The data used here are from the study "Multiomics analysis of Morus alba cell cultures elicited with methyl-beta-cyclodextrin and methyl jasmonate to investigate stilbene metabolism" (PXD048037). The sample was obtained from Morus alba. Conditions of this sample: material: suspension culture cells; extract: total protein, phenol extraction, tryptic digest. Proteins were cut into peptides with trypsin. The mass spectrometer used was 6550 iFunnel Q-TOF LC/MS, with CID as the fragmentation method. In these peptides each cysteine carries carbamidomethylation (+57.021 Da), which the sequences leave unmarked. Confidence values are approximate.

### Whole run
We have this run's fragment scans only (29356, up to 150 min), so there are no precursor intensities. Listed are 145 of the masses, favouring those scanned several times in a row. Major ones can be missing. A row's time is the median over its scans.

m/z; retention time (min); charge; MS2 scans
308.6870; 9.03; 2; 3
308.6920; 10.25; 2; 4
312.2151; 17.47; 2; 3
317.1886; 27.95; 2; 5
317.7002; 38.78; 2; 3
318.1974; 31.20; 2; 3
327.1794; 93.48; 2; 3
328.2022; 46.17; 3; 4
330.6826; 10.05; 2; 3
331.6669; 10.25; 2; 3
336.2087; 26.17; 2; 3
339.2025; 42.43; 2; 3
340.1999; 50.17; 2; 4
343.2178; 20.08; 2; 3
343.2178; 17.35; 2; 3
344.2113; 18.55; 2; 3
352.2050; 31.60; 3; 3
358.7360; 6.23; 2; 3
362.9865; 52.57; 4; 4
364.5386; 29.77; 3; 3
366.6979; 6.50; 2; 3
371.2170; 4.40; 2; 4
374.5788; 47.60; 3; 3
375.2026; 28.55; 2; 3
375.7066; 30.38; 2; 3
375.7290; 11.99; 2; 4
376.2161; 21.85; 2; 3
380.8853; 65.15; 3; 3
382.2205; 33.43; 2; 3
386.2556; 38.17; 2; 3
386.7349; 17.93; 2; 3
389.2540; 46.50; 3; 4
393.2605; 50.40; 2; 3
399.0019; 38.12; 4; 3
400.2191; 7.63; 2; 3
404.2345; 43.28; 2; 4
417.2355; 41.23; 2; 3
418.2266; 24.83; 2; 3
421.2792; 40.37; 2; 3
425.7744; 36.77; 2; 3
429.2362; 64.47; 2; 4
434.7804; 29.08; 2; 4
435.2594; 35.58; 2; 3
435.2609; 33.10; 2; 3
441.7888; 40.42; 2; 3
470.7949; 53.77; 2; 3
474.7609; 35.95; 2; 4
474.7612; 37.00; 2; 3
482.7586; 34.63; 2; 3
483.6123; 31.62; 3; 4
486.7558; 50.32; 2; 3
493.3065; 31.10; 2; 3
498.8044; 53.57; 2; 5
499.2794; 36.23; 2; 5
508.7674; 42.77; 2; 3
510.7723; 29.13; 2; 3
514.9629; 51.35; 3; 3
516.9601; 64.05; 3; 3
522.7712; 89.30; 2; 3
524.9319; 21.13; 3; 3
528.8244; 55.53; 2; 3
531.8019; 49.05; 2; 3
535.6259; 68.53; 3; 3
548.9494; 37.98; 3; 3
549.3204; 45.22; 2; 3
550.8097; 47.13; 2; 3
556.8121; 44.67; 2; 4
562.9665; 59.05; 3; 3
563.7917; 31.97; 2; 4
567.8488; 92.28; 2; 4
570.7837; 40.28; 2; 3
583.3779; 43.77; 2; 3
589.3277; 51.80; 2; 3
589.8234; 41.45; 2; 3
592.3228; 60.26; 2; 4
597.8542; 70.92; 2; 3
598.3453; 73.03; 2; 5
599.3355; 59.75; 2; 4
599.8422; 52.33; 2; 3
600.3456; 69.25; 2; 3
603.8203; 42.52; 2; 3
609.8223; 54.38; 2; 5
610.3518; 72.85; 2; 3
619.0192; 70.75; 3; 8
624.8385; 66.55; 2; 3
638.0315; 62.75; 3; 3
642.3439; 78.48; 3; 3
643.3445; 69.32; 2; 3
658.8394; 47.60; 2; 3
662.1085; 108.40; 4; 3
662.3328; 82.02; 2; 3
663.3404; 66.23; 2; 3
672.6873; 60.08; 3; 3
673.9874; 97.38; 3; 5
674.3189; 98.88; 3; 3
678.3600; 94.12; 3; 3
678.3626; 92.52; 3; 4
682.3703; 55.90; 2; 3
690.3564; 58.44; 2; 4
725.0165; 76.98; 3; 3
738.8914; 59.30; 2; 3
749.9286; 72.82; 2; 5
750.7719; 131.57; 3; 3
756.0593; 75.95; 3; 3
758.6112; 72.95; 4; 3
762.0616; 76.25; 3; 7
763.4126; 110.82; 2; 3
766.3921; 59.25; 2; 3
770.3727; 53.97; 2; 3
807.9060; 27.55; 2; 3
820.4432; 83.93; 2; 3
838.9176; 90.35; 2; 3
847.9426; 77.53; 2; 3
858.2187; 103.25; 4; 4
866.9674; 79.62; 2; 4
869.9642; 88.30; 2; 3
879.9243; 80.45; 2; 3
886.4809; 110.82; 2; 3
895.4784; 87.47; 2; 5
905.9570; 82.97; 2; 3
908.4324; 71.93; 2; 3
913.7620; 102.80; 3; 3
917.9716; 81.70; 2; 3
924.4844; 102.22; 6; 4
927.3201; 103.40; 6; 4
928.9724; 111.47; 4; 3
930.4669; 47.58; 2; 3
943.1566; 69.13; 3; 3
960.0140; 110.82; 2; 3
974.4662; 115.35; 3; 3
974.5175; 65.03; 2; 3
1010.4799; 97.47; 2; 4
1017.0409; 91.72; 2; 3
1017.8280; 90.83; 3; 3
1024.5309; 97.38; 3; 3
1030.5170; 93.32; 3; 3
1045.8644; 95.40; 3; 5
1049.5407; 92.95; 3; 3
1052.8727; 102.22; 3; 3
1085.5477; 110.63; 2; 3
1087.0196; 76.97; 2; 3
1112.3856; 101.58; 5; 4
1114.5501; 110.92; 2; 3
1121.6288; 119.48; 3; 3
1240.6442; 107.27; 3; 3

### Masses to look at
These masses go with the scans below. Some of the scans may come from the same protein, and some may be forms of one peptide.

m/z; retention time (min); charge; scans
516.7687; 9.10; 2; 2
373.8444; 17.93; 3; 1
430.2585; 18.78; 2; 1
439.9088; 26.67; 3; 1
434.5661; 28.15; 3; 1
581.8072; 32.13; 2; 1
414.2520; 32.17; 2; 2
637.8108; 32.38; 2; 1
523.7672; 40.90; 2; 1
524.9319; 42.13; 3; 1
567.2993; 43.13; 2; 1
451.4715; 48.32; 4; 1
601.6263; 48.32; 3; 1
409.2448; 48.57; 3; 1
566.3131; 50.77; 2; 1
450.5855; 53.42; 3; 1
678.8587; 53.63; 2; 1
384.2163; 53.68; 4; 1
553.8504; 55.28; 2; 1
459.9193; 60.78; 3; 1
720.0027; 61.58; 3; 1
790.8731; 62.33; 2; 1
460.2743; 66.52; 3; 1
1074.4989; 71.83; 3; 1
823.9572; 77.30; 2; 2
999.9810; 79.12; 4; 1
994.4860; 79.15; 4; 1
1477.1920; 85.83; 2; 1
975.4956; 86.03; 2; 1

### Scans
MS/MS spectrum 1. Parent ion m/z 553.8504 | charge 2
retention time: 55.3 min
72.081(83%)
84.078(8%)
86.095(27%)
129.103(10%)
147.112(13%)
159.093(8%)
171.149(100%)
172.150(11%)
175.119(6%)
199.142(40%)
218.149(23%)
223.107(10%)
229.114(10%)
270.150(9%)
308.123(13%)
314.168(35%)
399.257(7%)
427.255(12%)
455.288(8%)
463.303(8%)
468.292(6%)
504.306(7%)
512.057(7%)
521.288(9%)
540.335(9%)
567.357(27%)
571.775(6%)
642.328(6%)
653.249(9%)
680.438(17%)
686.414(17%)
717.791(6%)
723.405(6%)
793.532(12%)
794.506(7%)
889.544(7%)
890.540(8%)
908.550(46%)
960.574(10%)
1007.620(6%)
Marked peaks:
147.112	y1 +K
218.149	y2 +A
468.292	y4 +HI
567.357	y5 +V
680.438	y6 +I
793.532	y7 +L
908.550	y8 +D
1007.620	y9 +V
504.306	y9^2+
199.142	b2 +VV
314.168	b3 +D
427.255	b4 +L
540.335	b5 +I
889.544	b8 +VHI
960.574	b9 +A
129.103	y1-H2O
890.540	y8-H2O
171.149	a2
399.257	a4
72.081	imm(V)
86.095	imm(L/I)
Matches:
1. VVDLIVHIAK, 99%

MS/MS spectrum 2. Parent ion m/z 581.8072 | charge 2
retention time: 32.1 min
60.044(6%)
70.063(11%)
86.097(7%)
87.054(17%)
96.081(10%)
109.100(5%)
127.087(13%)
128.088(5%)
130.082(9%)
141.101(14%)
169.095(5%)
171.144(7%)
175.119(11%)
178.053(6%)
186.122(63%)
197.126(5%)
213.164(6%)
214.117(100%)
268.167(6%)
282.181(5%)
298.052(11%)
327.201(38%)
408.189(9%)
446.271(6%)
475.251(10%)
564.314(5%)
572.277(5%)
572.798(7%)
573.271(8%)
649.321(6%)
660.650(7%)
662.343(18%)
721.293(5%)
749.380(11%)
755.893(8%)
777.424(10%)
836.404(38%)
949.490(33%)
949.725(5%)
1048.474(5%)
Marked peaks:
175.119	y1 +R
446.271	y4 +SAI
662.343	y6 +TD
749.380	y7 +S
836.404	y8 +S
949.490	y9 +I
475.251	y9^2+
214.117	b2 +NV
327.201	b3 +I
87.054	a1
186.122	a2
572.798	precursor-H2O^2+
60.044	imm(S)
86.097	imm(L/I)
Matches:
1. NVISSTDSAIR, 99%

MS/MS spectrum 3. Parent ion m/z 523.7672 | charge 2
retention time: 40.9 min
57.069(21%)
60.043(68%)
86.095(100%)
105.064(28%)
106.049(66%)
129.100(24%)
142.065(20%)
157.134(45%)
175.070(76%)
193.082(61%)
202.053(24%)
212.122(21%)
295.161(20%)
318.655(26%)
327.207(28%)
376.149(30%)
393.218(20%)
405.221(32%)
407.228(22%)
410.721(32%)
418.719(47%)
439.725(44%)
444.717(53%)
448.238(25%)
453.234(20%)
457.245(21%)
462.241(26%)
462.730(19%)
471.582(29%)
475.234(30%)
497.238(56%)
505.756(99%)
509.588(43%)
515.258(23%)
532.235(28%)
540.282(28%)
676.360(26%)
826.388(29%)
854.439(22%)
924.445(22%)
Marked peaks:
106.049	y1 +S
193.082	y2 +S
393.218	b4
540.282	b5 +F
854.439	b8 +LNS
175.070	y2-H2O
376.149	y4-H2O
418.719	b8-H2O^2+
924.445	b9-NH3
462.241	b9-H2O^2+
462.730	b9-NH3^2+
157.134	a2
515.258	precursor-NH3^2+
60.043	imm(S)
86.095	imm(L/I)
Matches:
1. ALAHFLNSSS, 90%

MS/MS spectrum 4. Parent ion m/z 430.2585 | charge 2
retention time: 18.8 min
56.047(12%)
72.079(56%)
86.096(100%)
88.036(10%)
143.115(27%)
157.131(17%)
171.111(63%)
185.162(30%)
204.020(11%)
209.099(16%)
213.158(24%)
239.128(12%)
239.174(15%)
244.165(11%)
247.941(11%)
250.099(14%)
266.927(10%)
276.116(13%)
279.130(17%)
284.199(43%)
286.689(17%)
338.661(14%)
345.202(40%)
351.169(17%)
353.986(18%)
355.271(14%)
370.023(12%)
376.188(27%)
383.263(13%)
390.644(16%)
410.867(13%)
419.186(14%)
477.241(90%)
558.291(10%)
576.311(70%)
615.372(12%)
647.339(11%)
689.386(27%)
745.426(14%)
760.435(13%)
Marked peaks:
376.188	y4
477.241	y5 +T
239.128	y5^2+
576.311	y6 +V
689.386	y7 +I
345.202	y7^2+
760.435	y8 +A
171.111	b2 +VA
284.199	b3 +I
383.263	b4 +V
558.291	y6-H2O
143.115	a2
355.271	a4
213.158	int IV
72.079	imm(V)
86.096	imm(L/I)
Matches:
1. VAIVTGGSR, 90%

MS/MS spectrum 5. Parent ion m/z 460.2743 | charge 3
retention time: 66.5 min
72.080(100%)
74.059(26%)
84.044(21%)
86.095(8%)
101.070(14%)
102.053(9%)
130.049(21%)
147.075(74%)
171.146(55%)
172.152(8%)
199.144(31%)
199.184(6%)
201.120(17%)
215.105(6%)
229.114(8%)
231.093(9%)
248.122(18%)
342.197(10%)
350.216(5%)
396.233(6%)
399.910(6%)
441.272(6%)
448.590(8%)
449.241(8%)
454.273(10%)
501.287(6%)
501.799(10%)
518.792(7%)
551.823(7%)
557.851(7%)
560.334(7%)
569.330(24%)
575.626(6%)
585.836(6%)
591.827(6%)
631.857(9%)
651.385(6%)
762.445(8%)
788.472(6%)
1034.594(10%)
Marked peaks:
147.075	y1 +Q
248.122	y2 +T
199.144	b2 +VV
130.049	y1-NH3
231.093	y2-NH3
631.857	y11-NH3^2+
171.146	a2
454.273	precursor-H2O^3+
215.105	int VD
350.216	int IVH
441.272	int VDLI
72.080	imm(V)
74.059	imm(T)
84.044	imm(Q-NH3)
86.095	imm(L/I)
101.070	imm(Q)
Matches:
1. VVDLIVHIAK[+43.0058]TQ, 35%

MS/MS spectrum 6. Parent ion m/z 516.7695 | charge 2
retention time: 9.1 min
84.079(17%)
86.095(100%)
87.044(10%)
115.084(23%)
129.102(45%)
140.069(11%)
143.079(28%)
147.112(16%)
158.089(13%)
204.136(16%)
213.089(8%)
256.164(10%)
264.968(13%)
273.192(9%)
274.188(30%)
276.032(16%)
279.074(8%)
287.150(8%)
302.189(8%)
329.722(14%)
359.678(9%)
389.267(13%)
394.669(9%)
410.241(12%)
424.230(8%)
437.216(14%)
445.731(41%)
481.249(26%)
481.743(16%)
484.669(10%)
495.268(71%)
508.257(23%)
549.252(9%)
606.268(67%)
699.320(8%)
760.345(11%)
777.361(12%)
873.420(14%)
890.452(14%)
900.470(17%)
Marked peaks:
147.112	y1 +K
204.136	y2 +G
549.252	y5 +ESE
606.268	y6 +G
777.361	y7 +K[+43.0058]
890.452	y8 +I
445.731	y8^2+
481.249	y9^2+ +A
143.079	b2 +AA
256.164	b3 +I
129.102	y1-H2O
760.345	y7-NH3
873.420	y8-NH3
437.216	y8-NH3^2+
410.241	b4-NH3
115.084	a2
508.257	precursor-NH3^2+
84.079	imm(K-NH3)
86.095	imm(L/I)
Matches:
1. AAIK[+43.0058]GESEGK, 90%

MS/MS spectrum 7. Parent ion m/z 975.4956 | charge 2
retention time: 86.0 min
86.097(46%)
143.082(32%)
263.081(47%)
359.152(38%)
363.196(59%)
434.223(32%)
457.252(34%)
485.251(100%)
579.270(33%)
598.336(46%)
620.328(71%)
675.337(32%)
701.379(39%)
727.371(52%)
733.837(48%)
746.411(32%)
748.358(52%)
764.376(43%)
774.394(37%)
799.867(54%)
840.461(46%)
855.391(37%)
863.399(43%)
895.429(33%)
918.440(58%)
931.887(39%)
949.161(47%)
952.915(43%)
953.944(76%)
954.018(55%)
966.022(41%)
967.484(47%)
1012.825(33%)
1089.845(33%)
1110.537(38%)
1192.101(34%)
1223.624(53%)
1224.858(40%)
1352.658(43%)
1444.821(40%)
Marked peaks:
434.223	y4
620.328	y6 +SV
1110.537	y10
1223.624	y11 +L
1352.658	y12 +E
485.251	b5
598.336	b6 +L
727.371	b7 +E
840.461	b8 +L
457.252	a5
86.097	imm(L/I)
Matches:
1. WGGALLELSQFQSVAESK, 90%

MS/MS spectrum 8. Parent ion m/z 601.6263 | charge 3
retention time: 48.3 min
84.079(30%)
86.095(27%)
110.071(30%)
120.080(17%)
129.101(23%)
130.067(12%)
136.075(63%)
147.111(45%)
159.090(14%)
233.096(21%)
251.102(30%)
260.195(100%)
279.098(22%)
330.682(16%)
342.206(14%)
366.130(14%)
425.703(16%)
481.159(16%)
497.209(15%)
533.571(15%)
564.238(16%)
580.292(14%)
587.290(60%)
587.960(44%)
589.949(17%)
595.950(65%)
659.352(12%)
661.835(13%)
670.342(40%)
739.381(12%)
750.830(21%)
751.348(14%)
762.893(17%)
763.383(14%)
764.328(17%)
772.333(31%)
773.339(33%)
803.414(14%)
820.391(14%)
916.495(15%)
Marked peaks:
147.111	y1 +K
260.195	y2 +L
659.352	y5 +HFD
762.893	y12^2+
820.391	y13^2+ +D
279.098	b2 +YD
366.130	b3 +S
772.333	b12^2+
129.101	y1-H2O
564.238	b9-NH3^2+
251.102	a2
595.950	precursor-NH3^3+
84.079	imm(K-NH3)
86.095	imm(L/I)
110.071	imm(H)
120.080	imm(F)
136.075	imm(Y)
159.090	imm(W)
Matches:
1. YDSVHGQWK[+43.0058]HFDLK, 30%

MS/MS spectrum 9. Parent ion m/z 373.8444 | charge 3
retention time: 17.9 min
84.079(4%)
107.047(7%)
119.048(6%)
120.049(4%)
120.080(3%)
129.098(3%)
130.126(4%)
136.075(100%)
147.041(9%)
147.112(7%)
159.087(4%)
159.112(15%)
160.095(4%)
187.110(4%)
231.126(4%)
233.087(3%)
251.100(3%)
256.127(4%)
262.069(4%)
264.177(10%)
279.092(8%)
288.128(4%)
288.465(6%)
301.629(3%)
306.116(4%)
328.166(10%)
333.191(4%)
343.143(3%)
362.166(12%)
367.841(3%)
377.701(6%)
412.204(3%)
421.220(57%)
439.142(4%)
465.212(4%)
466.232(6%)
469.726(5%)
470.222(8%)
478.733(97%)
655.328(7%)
Marked peaks:
147.112	y1 +K
333.191	y2 +W
231.126	y3^2+ +Q
655.328	y5 +HG
328.166	y5^2+
377.701	y6^2+ +V
421.220	y7^2+ +S
478.733	y8^2+ +D
279.092	b2 +YD
301.629	b5^2+ +SVH
412.204	y7-H2O^2+
469.726	y8-H2O^2+
470.222	y8-NH3^2+
251.100	a2
367.841	precursor-H2O^3+
136.075	imm(Y)
Matches:
1. YDSVHGQWK, 99%

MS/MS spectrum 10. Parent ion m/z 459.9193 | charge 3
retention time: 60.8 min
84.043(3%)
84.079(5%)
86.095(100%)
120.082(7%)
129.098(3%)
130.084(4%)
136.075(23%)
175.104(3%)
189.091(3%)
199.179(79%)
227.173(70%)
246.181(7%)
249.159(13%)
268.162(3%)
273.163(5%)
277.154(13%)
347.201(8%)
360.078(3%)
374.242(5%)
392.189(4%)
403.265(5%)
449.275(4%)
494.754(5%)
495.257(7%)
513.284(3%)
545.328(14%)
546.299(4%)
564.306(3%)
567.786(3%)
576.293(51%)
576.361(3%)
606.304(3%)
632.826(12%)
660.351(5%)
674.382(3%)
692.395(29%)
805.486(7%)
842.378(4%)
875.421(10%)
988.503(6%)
Marked peaks:
246.181	y2 +VK
875.421	y7
988.503	y8 +L
494.754	y8^2+
576.293	y9^2+ +Y
632.826	y10^2+ +L
227.173	b2 +LL
130.084	y1-NH3
495.257	y4-NH3
199.179	a2
249.159	int LY-CO
277.154	int LY
84.043	imm(E-H2O)
84.079	imm(K-NH3)
86.095	imm(L/I)
120.082	imm(F)
136.075	imm(Y)
Matches:
1. LLYLDTFHEVK, 99%

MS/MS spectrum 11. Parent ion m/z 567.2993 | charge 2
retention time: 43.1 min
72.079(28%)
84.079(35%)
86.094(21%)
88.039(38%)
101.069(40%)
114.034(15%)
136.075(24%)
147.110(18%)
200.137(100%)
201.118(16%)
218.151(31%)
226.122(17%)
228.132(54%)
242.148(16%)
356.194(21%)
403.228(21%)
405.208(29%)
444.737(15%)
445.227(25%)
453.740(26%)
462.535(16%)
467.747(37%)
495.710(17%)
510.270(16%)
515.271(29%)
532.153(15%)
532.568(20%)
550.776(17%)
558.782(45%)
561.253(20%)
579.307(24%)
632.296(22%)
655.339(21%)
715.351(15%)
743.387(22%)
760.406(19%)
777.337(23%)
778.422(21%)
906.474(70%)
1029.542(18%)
Marked peaks:
147.110	y1 +K
218.151	y2 +A
403.228	y4 +AN
778.422	y7 +EFV
906.474	y8 +Q
453.740	y8^2+
510.270	y9^2+ +L
228.132	b2 +NL
356.194	b3 +Q
632.296	b5 +EF
760.406	y7-H2O
444.737	y8-H2O^2+
445.227	y8-NH3^2+
200.137	a2
558.782	precursor-NH3^2+
242.148	int LQ
72.079	imm(V)
86.094	imm(L/I)
Matches:
1. NLQEFVANAK, 99%

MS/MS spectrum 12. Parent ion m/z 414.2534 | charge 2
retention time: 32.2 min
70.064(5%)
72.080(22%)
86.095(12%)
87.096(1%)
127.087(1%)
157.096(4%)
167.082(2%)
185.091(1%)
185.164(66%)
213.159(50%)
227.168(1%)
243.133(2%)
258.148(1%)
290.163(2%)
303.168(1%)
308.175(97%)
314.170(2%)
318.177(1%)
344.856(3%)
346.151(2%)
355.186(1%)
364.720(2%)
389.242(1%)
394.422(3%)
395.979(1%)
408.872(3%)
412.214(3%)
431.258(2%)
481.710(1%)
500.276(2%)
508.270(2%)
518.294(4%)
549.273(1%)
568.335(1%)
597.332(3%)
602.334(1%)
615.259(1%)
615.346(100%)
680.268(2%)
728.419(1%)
Marked peaks:
318.177	y3 +NGK
431.258	y4 +L
518.294	y5 +S
615.346	y6 +P
308.175	y6^2+
728.419	y7 +L
364.720	y7^2+
213.159	b2 +VL
500.276	y5-H2O
597.332	y6-H2O
185.164	a2
157.096	int PS-CO
167.082	int PS-H2O
185.091	int PS
70.064	imm(P)
72.080	imm(V)
86.095	imm(L/I)
Matches:
1. VLPSLNGK, 95%

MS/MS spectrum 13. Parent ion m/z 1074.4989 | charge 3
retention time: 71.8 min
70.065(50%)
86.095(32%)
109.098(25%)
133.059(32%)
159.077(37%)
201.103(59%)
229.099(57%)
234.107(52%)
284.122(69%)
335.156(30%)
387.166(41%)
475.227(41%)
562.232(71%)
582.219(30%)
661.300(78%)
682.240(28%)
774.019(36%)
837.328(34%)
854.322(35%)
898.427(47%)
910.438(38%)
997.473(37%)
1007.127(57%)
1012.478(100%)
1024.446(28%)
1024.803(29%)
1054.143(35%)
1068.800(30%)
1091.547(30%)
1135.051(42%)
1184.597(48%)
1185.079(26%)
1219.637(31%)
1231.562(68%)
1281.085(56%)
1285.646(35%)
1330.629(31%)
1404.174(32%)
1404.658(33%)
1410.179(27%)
Marked peaks:
133.059	y1 +N
234.107	y2 +T
335.156	y3 +T
582.219	y5 +SC
854.322	y8 +SNA
1231.562	y22^2+
1281.085	y23^2+ +V
1330.629	y24^2+ +V
1404.174	y25^2+ +F
284.122	b3 +DAP
562.232	b5 +MF
661.300	b6 +V
1135.051	b20^2+
1184.597	b21^2+ +V
1012.478	b10-H2O
898.427	b16-H2O^2+
159.077	a2
201.103	int PM-CO
229.099	int PM
70.065	imm(P)
86.095	imm(L/I)
Matches:
1. DAPMFVVGVNEHEYKPELNVVSNASCTTN, 90%

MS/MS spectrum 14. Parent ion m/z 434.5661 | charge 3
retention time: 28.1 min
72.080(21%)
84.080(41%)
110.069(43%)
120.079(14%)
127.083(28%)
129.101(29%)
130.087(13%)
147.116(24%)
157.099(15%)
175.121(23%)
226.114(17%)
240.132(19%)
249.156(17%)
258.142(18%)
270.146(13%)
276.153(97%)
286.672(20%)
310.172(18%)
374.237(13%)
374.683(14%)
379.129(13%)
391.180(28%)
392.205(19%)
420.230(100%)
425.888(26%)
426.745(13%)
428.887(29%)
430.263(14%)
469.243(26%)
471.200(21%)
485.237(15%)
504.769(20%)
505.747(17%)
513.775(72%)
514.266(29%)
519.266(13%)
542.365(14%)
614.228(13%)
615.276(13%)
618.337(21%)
Marked peaks:
276.153	y2 +EK
391.180	y3 +D
519.266	y4 +K
618.337	y5 +V
430.263	y7^2+ +LK
392.205	b6^2+
513.775	b8^2+ +KD
129.101	y1-H2O
130.087	y1-NH3
258.142	y2-H2O
504.769	b8-H2O^2+
428.887	precursor-NH3^3+
72.080	imm(V)
84.080	imm(K-NH3)
110.069	imm(H)
120.079	imm(F)
Matches:
1. [+43.0058]-HFDLKVKDEK, 25%

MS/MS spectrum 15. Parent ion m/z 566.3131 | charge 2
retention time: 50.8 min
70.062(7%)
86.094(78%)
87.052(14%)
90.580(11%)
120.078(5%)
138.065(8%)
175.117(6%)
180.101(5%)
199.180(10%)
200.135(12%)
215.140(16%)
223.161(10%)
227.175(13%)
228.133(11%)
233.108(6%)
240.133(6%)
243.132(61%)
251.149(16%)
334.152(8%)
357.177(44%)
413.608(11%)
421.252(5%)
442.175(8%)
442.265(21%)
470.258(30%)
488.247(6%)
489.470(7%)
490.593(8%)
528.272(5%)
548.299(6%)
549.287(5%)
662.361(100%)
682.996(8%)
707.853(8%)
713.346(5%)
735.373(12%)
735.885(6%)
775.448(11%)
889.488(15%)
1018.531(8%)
Marked peaks:
175.117	y1 +R
662.361	y5
775.448	y6 +L
889.488	y7 +N
1018.531	y8 +E
243.132	b2 +LE
357.177	b3 +N
470.258	b4 +L
713.346	b6-NH3
215.140	a2
442.265	a4
228.133	int NL
488.247	int NLPY
86.094	imm(L/I)
Matches:
1. LENLPYLNR, 99%

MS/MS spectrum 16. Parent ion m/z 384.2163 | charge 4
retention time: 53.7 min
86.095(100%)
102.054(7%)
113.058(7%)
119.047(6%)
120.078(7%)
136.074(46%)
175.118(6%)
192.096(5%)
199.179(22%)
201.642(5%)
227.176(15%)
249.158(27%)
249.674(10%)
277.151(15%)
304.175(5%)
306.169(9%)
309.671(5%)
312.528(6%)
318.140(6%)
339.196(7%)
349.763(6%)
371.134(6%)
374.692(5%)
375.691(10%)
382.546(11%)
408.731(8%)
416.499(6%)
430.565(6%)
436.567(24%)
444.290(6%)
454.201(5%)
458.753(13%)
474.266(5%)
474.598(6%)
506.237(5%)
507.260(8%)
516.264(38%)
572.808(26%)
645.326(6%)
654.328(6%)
Relative to scan 10, the neutral mass is about 156.10 Da heavier. The peaks in common include that scan's b2. Shifted by that mass, divided by the ion's charge: that scan's y8^2+ to 572.808 (y9^2+ here), y9^2+ to 654.328 (y10^2+ here).
Marked peaks:
175.118	y1 +R
201.642	y3^2+ +VK
458.753	y7^2+
306.169	y7^3+
516.264	y8^2+ +D
572.808	y9^2+ +L
654.328	y10^2+ +Y
436.567	y10^3+
474.266	y11^3+ +L
227.176	b2 +LL
507.260	y8-H2O^2+
645.326	y10-H2O^2+
199.179	a2
249.158	int LY-CO
277.151	int LY
86.095	imm(L/I)
102.054	imm(E)
136.074	imm(Y)
474.598	y11^3+ isotope
Matches:
1. LLYLDTFHEVKR, 99%

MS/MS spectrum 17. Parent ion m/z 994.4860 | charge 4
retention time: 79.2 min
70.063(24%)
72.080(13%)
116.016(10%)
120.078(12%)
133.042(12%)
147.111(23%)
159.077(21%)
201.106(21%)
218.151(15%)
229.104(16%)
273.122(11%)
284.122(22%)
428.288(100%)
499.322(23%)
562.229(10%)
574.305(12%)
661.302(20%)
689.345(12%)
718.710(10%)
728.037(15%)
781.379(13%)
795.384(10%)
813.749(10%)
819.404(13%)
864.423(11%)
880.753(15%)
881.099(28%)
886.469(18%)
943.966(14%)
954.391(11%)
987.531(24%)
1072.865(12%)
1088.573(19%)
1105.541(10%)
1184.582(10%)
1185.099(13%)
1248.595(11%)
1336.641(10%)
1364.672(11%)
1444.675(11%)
Compared with scan 13, the neutral mass is about 753.44 Da heavier. The peaks in common include that scan's b3, b5, b6 and b21^2+. Moved by the same mass: scan 13's y2 to 987.531 (y9 here), y3 to 1088.573 (y10 here).
Marked peaks:
147.111	y1 +K
218.151	y2 +A
428.288	y4 +PL
499.322	y5 +A
886.469	y8 +NCL
987.531	y9 +T
1088.573	y10 +T
1248.595	y11 +C
1105.541	y30^3+
284.122	b3 +DAP
562.229	b5 +MF
661.302	b6 +V
1184.582	b21^2+
880.753	b24^3+ +SNA
795.384	y15-H2O^2+
1185.099	y22-H2O^2+
159.077	a2
574.305	int PMFVV
70.063	imm(P)
72.080	imm(V)
120.078	imm(F)
133.042	imm(C(cam))
Matches:
1. DAPMFVVGVNEHEYKPELNVVSNASCTTNCLAPLAK, 90%

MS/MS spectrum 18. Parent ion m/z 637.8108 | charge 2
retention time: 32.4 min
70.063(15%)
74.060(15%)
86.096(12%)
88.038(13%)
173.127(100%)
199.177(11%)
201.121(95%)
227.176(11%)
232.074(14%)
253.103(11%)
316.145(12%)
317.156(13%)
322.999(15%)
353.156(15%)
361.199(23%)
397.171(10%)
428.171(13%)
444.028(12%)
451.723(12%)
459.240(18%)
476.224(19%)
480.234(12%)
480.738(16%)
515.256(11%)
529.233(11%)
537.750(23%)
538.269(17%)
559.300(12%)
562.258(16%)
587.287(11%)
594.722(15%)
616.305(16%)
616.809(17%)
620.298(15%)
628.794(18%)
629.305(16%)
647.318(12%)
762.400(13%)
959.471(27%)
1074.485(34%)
Marked peaks:
361.199	y2 +WR
476.224	y3 +D
647.318	y4 +K[+43.0058]
451.723	y7^2+ +PSA
959.471	y8 +G
480.234	y8^2+
1074.485	y9 +D
537.750	y9^2+
587.287	y10^2+ +V
201.121	b2 +TV
316.145	b3 +D
529.233	y9-NH3^2+
74.060	a1
173.127	a2
628.794	precursor-H2O^2+
629.305	precursor-NH3^2+
70.063	imm(P)
88.038	imm(D)
Matches:
1. TVDGPSAK[+43.0058]DWR, 70%

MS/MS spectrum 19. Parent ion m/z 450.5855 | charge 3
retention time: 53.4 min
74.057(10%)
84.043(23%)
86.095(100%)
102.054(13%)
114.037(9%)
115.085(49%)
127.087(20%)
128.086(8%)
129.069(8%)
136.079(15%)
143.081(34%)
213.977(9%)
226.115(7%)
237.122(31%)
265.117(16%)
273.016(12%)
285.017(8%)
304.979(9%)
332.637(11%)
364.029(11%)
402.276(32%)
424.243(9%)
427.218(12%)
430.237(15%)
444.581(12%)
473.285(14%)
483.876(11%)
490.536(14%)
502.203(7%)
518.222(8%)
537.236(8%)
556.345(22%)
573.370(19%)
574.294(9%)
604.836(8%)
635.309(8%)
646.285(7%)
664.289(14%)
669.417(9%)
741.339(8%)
Marked peaks:
573.370	y5
143.081	b2 +AA
664.289	b6
556.345	y5-NH3
669.417	y6-NH3
226.115	b3-H2O
518.222	b5-H2O
646.285	b6-H2O
115.085	a2
444.581	precursor-H2O^3+
237.122	int TY-CO
265.117	int TY
84.043	imm(E-H2O)
86.095	imm(L/I)
102.054	imm(E)
Matches:
1. AATYEQIKAAIK[+43.0058], 25%
2. AATYEQIK[+43.0058]AAIK, 15%
Too few site-determining ions to place the modification firmly.

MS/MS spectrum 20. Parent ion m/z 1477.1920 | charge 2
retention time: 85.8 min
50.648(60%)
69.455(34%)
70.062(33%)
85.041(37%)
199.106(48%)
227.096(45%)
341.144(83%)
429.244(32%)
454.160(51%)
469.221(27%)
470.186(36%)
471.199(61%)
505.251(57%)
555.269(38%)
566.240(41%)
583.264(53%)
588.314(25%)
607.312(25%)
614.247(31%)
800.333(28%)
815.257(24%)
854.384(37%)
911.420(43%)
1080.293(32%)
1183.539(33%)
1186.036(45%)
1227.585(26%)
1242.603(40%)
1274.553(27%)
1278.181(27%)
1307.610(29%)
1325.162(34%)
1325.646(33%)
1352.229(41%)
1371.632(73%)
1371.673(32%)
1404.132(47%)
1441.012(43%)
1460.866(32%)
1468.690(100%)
Marked peaks:
505.251	y4
1325.646	y12
1186.036	y22^2+
1242.603	y23^2+ +I
1371.632	y25^2+ +EE
341.144	b3 +NPE
470.186	b4 +E
583.264	b5 +I
1404.132	b26^2+
566.240	b5-NH3
1468.690	precursor-NH3^2+
Matches:
1. NPEEIPWGESGADFVVESTGVFTDKDK, 60%

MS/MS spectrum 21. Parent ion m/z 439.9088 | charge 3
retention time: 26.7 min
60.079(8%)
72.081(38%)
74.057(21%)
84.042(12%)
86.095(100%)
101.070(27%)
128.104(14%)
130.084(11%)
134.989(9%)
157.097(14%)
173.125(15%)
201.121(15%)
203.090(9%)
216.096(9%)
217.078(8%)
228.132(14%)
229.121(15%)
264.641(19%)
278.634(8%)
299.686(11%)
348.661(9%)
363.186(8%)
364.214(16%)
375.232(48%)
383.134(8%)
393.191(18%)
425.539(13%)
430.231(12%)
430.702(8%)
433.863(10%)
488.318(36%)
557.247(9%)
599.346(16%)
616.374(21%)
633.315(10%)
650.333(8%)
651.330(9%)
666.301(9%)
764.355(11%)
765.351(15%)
Marked peaks:
375.232	y3 +TVR
488.318	y4 +L
616.374	y5 +Q
201.121	b2 +VT
599.346	y5-NH3
299.686	y5-H2O^2+
364.214	y7-NH3^2+
557.247	b6-NH3
173.125	a2
216.096	int TN
72.081	imm(V)
86.095	imm(L/I)
101.070	imm(Q)
Matches:
1. VTNTGTGAQLTVR, 90%

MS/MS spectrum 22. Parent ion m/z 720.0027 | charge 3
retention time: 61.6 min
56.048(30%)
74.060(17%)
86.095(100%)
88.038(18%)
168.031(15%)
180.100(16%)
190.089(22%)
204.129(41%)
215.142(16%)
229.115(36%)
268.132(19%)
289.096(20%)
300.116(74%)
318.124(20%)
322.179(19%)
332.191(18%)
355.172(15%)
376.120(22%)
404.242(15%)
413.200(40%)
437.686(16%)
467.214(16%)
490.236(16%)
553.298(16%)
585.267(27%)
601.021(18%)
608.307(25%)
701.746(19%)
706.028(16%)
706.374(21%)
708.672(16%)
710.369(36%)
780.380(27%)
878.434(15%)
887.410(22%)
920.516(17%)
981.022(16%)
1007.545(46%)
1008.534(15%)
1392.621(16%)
Marked peaks:
608.307	y5
74.060	imm(T)
86.095	imm(L/I)
88.038	imm(D)
Matches:
1. IVDQCSNGGLDLDYNTAFR, 60%

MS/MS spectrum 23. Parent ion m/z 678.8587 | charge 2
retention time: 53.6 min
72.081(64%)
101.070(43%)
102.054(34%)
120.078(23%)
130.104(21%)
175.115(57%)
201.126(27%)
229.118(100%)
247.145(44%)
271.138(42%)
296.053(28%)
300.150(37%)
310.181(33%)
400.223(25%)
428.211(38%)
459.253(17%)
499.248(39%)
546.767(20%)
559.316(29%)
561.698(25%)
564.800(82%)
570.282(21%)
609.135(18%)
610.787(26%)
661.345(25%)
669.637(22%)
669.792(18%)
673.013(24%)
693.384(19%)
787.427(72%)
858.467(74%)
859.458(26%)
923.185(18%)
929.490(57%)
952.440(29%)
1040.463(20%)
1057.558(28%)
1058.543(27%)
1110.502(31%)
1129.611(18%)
Marked peaks:
175.115	y1 +R
559.316	y5
787.427	y7 +DL
858.467	y8 +A
929.490	y9 +A
1057.558	y10 +Q
564.800	y11^2+ +A
229.118	b2 +VE
300.150	b3 +A
428.211	b4 +Q
499.248	b5 +A
570.282	b6 +A
201.126	a2
271.138	int AQA
72.081	imm(V)
101.070	imm(Q)
102.054	imm(E)
Matches:
1. VEAQAADLVDGLR, 99%

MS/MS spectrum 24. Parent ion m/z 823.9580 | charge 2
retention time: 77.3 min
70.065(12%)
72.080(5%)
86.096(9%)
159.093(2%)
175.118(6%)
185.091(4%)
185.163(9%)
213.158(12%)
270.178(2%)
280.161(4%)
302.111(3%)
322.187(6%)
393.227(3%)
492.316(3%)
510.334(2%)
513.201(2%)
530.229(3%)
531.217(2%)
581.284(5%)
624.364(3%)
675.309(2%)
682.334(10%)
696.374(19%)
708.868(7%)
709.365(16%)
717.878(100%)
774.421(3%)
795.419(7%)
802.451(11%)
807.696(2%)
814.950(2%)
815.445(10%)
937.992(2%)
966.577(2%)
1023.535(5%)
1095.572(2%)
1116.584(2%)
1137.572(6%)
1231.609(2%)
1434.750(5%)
Compared with scan 12, the neutral mass is about 819.41 Da heavier. Shared peaks include scan 12's b2. Moved by the same mass, divided by the ion's charge: scan 12's y3 to 1137.572 (y10 here), y6 to 1434.750 (y13 here), y6^2+ to 717.878 (y13^2+ here), y7^2+ to 774.421 (y14^2+ here).
Marked peaks:
175.118	y1 +R
322.187	y2 +F
393.227	y3 +A
581.284	y5 +GM
682.334	y6 +T
795.419	y7 +L
1023.535	y9 +GK[+43.0058]
1137.572	y10 +N
1434.750	y13 +PSL
717.878	y13^2+
774.421	y14^2+ +L
213.158	b2 +VL
510.334	b5 +PSL
624.364	b6 +N
708.868	y13-H2O^2+
709.365	y13-NH3^2+
492.316	b5-H2O
185.163	a2
814.950	precursor-H2O^2+
815.445	precursor-NH3^2+
185.091	int PS
70.065	imm(P)
72.080	imm(V)
86.096	imm(L/I)
Matches:
1. VLPSLNGK[+43.0058]LTGMAFR, 90%

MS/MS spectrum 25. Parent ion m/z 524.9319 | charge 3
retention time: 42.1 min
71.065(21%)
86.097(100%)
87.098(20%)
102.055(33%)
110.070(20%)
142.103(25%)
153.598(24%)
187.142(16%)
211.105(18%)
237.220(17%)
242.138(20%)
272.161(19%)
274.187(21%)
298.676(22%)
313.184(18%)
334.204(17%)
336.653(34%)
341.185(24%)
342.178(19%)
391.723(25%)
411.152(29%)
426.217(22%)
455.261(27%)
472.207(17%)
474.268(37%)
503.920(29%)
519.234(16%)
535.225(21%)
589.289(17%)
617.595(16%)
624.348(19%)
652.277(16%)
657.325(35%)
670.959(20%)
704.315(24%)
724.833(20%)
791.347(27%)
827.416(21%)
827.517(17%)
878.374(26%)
Marked peaks:
274.187	y2 +VR
474.268	y4 +AE
589.289	y5 +D
704.315	y6 +D
791.347	y7 +S
878.374	y8 +S
624.348	b5
272.161	int LAS
86.097	imm(L/I)
102.055	imm(E)
110.070	imm(H)
Matches:
1. IM[+15.9949]LHLASSDDAEVR, 90%

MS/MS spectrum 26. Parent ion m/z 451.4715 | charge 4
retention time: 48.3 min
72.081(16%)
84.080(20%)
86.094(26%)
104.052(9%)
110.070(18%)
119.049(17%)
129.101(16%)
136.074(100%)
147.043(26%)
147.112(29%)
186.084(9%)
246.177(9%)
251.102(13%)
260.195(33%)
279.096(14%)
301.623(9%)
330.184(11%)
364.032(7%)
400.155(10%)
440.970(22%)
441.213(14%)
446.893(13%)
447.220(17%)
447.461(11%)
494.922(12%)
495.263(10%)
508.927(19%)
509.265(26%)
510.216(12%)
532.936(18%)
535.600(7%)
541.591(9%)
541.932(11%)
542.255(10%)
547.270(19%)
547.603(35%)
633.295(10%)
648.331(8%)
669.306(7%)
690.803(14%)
Marked peaks:
147.112	y1 +K
260.195	y2 +L
446.893	y10^3+
508.927	y12^3+ +SV
547.270	y13^3+ +D
279.096	b2 +YD
129.101	y1-H2O
251.102	a2
72.081	imm(V)
84.080	imm(K-NH3)
86.094	imm(L/I)
110.070	imm(H)
136.074	imm(Y)
509.265	y12^3+ isotope
547.603	y13^3+ isotope
Matches:
1. YDSVHGQWK[+43.0058]HFDLK, 20%
2. [+43.0058]-YDSVHGQWKHFDLK, 5%
Too few site-determining ions to place the modification firmly.

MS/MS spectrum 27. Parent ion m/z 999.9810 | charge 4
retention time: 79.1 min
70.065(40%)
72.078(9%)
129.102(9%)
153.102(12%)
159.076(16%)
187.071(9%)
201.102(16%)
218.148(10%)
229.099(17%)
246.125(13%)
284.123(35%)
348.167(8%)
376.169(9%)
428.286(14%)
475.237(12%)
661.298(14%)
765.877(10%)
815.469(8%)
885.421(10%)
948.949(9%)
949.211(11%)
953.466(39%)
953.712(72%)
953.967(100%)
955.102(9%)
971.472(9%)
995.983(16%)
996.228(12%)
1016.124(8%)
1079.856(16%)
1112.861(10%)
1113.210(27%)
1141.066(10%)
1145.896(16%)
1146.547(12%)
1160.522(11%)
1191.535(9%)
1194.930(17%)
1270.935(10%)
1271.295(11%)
Marked peaks:
218.148	y2 +AK
428.286	y4 +PL
1141.066	y21^2+
1079.856	y29^3+
1112.861	y30^3+ +V
1145.896	y31^3+ +V
1194.930	y32^3+ +F
1270.935	y34^3+ +PM
953.466	y34^4+
187.071	b2 +DA
284.123	b3 +P
661.298	b6 +MFV
129.102	y1-H2O
159.076	a2
376.169	int PMF
475.237	int PMFV
70.065	imm(P)
953.712	y34^4+ isotope
953.967	y34^4+ 2nd isotope
Matches:
1. DAPMFVVGVNEHEYKPELNVVSNASCTTNCLAPLAK, carrying a sodium ion in place of a proton (+21.982 Da) at an undetermined site, 40%

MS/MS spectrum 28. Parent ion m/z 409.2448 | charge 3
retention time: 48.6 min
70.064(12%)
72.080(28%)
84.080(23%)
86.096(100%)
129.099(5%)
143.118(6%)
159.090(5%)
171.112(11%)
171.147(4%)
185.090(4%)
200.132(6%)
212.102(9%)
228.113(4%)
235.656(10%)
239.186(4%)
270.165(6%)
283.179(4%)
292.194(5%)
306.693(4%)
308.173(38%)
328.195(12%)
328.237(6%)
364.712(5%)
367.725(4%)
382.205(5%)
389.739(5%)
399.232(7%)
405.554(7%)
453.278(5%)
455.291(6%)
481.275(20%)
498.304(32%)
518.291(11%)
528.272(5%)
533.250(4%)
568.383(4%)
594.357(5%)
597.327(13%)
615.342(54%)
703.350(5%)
Marked peaks:
518.291	y5
615.342	y6 +P
308.173	y6^2+
364.712	y7^2+ +L
171.112	b2 +AV
399.232	b4 +GK[+43.0058]
498.304	b5 +V
597.327	y6-H2O
382.205	b4-NH3
481.275	b5-NH3
594.357	b6-NH3
143.118	a2
185.090	int PS
328.195	int VGK[+43.0058]
70.064	imm(P)
72.080	imm(V)
84.080	imm(K-NH3)
86.096	imm(L/I)
Matches:
1. AVGK[+43.0058]VLPSLNGK, 30%

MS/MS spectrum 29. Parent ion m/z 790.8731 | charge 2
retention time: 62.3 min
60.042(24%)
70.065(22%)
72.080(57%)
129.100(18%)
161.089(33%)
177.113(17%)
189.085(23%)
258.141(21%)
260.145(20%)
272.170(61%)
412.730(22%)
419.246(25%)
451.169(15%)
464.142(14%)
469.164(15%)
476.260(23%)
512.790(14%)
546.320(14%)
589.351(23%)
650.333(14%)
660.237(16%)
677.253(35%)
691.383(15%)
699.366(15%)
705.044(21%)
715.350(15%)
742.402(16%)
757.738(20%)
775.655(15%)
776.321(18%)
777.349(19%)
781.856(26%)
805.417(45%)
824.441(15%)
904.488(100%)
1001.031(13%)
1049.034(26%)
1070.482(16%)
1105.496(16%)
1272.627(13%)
Marked peaks:
272.170	y2 +PR
476.260	y4 +GF
589.351	y5 +L
805.417	y7 +SE
904.488	y8 +V
189.085	b2 +TS
464.142	b4 +DC
677.253	b6 +NV
776.321	b7 +V
161.089	a2
781.856	precursor-H2O^2+
70.065	imm(P)
72.080	imm(V)
Matches:
1. TSDCNVVSELGFPR, 99%

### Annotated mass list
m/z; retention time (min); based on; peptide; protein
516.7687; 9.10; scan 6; AAIK[+43.0058]GESEGK; Glyceraldehyde-3-phosphate dehydrogenase (W9SF99)
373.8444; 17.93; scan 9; YDSVHGQWK; Glyceraldehyde-3-phosphate dehydrogenase (W9SF99)
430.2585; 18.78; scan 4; VAIVTGGSR; Short-chain type (W9QIF4)
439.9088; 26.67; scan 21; VTNTGTGAQLTVR; Wound-induced protein WIN2 (W9RI60)
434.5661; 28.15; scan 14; [+43.0058]-HFDLKVKDEK (only a guess); Glyceraldehyde-3-phosphate dehydrogenase (W9SF99), if the peptide is right
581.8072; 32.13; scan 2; NVISSTDSAIR; Uncharacterized protein (W9RR71)
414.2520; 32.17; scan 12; VLPSLNGK; Glyceraldehyde-3-phosphate dehydrogenase (W9SF99)
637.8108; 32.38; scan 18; TVDGPSAK[+43.0058]DWR (uncertain); Glyceraldehyde-3-phosphate dehydrogenase (W9SF99), if the peptide is right
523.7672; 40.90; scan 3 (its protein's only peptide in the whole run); ALAHFLNSSS; UBA domain-containing protein (W9RG95) (rests on one peptide)
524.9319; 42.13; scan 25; IM[+15.9949]LHLASSDDAEVR; Hsp70-binding protein 1 (W9RWP5)
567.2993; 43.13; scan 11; NLQEFVANAK; Uncharacterized protein (W9RR71)
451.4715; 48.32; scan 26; YDSVHGQWK[+43.0058]HFDLK (only a guess); Glyceraldehyde-3-phosphate dehydrogenase (W9SF99), if the peptide is right
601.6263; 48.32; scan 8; YDSVHGQWK[+43.0058]HFDLK (only a guess); Glyceraldehyde-3-phosphate dehydrogenase (W9SF99), if the peptide is right
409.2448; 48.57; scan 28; AVGK[+43.0058]VLPSLNGK (only a guess); Glyceraldehyde-3-phosphate dehydrogenase (W9SF99), if the peptide is right
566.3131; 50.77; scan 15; LENLPYLNR; U2 small nuclear ribonucleoprotein A (W9S9M5)
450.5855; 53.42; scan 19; AATYEQIKAAIK[+43.0058] (only a guess); Glyceraldehyde-3-phosphate dehydrogenase (W9SF99), if the peptide is right
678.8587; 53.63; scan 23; VEAQAADLVDGLR; Uncharacterized protein (W9RR71)
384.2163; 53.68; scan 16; LLYLDTFHEVKR; GBF-interacting protein 1 N-terminal domain-containing protein (W9S203)
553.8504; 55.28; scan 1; VVDLIVHIAK; Glyceraldehyde-3-phosphate dehydrogenase (W9SF99)
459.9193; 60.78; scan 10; LLYLDTFHEVK; GBF-interacting protein 1 N-terminal domain-containing protein (W9S203)
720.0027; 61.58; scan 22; IVDQCSNGGLDLDYNTAFR (uncertain); Wound-induced protein WIN2 (W9RI60), if the peptide is right
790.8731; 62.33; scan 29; TSDCNVVSELGFPR; Hsp70-binding protein 1 (W9RWP5)
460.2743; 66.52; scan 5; VVDLIVHIAK[+43.0058]TQ (only a guess); Glyceraldehyde-3-phosphate dehydrogenase (W9SF99), if the peptide is right
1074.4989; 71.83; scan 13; DAPMFVVGVNEHEYKPELNVVSNASCTTN; Glyceraldehyde-3-phosphate dehydrogenase (W9SF99)
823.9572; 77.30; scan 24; VLPSLNGK[+43.0058]LTGMAFR; Glyceraldehyde-3-phosphate dehydrogenase (W9SF99)
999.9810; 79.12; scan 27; DAPMFVVGVNEHEYKPELNVVSNASCTTNCLAPLAK plus a sodium ion in place of a proton (+21.982 Da), site not determined (only a guess); Glyceraldehyde-3-phosphate dehydrogenase (W9SF99), if the peptide is right
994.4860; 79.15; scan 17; DAPMFVVGVNEHEYKPELNVVSNASCTTNCLAPLAK; Glyceraldehyde-3-phosphate dehydrogenase (W9SF99)
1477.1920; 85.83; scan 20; NPEEIPWGESGADFVVESTGVFTDKDK (uncertain); Glyceraldehyde-3-phosphate dehydrogenase (W9SF99), if the peptide is right
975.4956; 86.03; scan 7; WGGALLELSQFQSVAESK; Mitochondrial import receptor subunit TOM20 (W9SL37)

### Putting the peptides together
- Scans 1, 6, 9, 12, 13, 17 and 24: 7 peptides of Glyceraldehyde-3-phosphate dehydrogenase (L484_006912, W9SF99, Morus notabilis). These scans cover residues 61-69, 141-176, 234-248, 274-283 and 338-347 of its 349 residues. Scans 5, 8, 14, 18, 19, 20, 26, 27 and 28 may belong here too.
- Scans 2, 11 and 23: 3 peptides of Uncharacterized protein (L484_002346, W9RR71, Morus notabilis). These scans cover residues 43-53, 68-77 and 172-184 of its 226 residues.
- Scans 10 and 16: 2 peptides of GBF-interacting protein 1 N-terminal domain-containing protein (L484_014864, W9S203, Morus notabilis). These scans cover residues 54-65 of its 731 residues.
- Scans 25 and 29: 2 peptides of Hsp70-binding protein 1 (L484_009458, W9RWP5, Morus notabilis). These scans cover residues 216-243 of its 397 residues.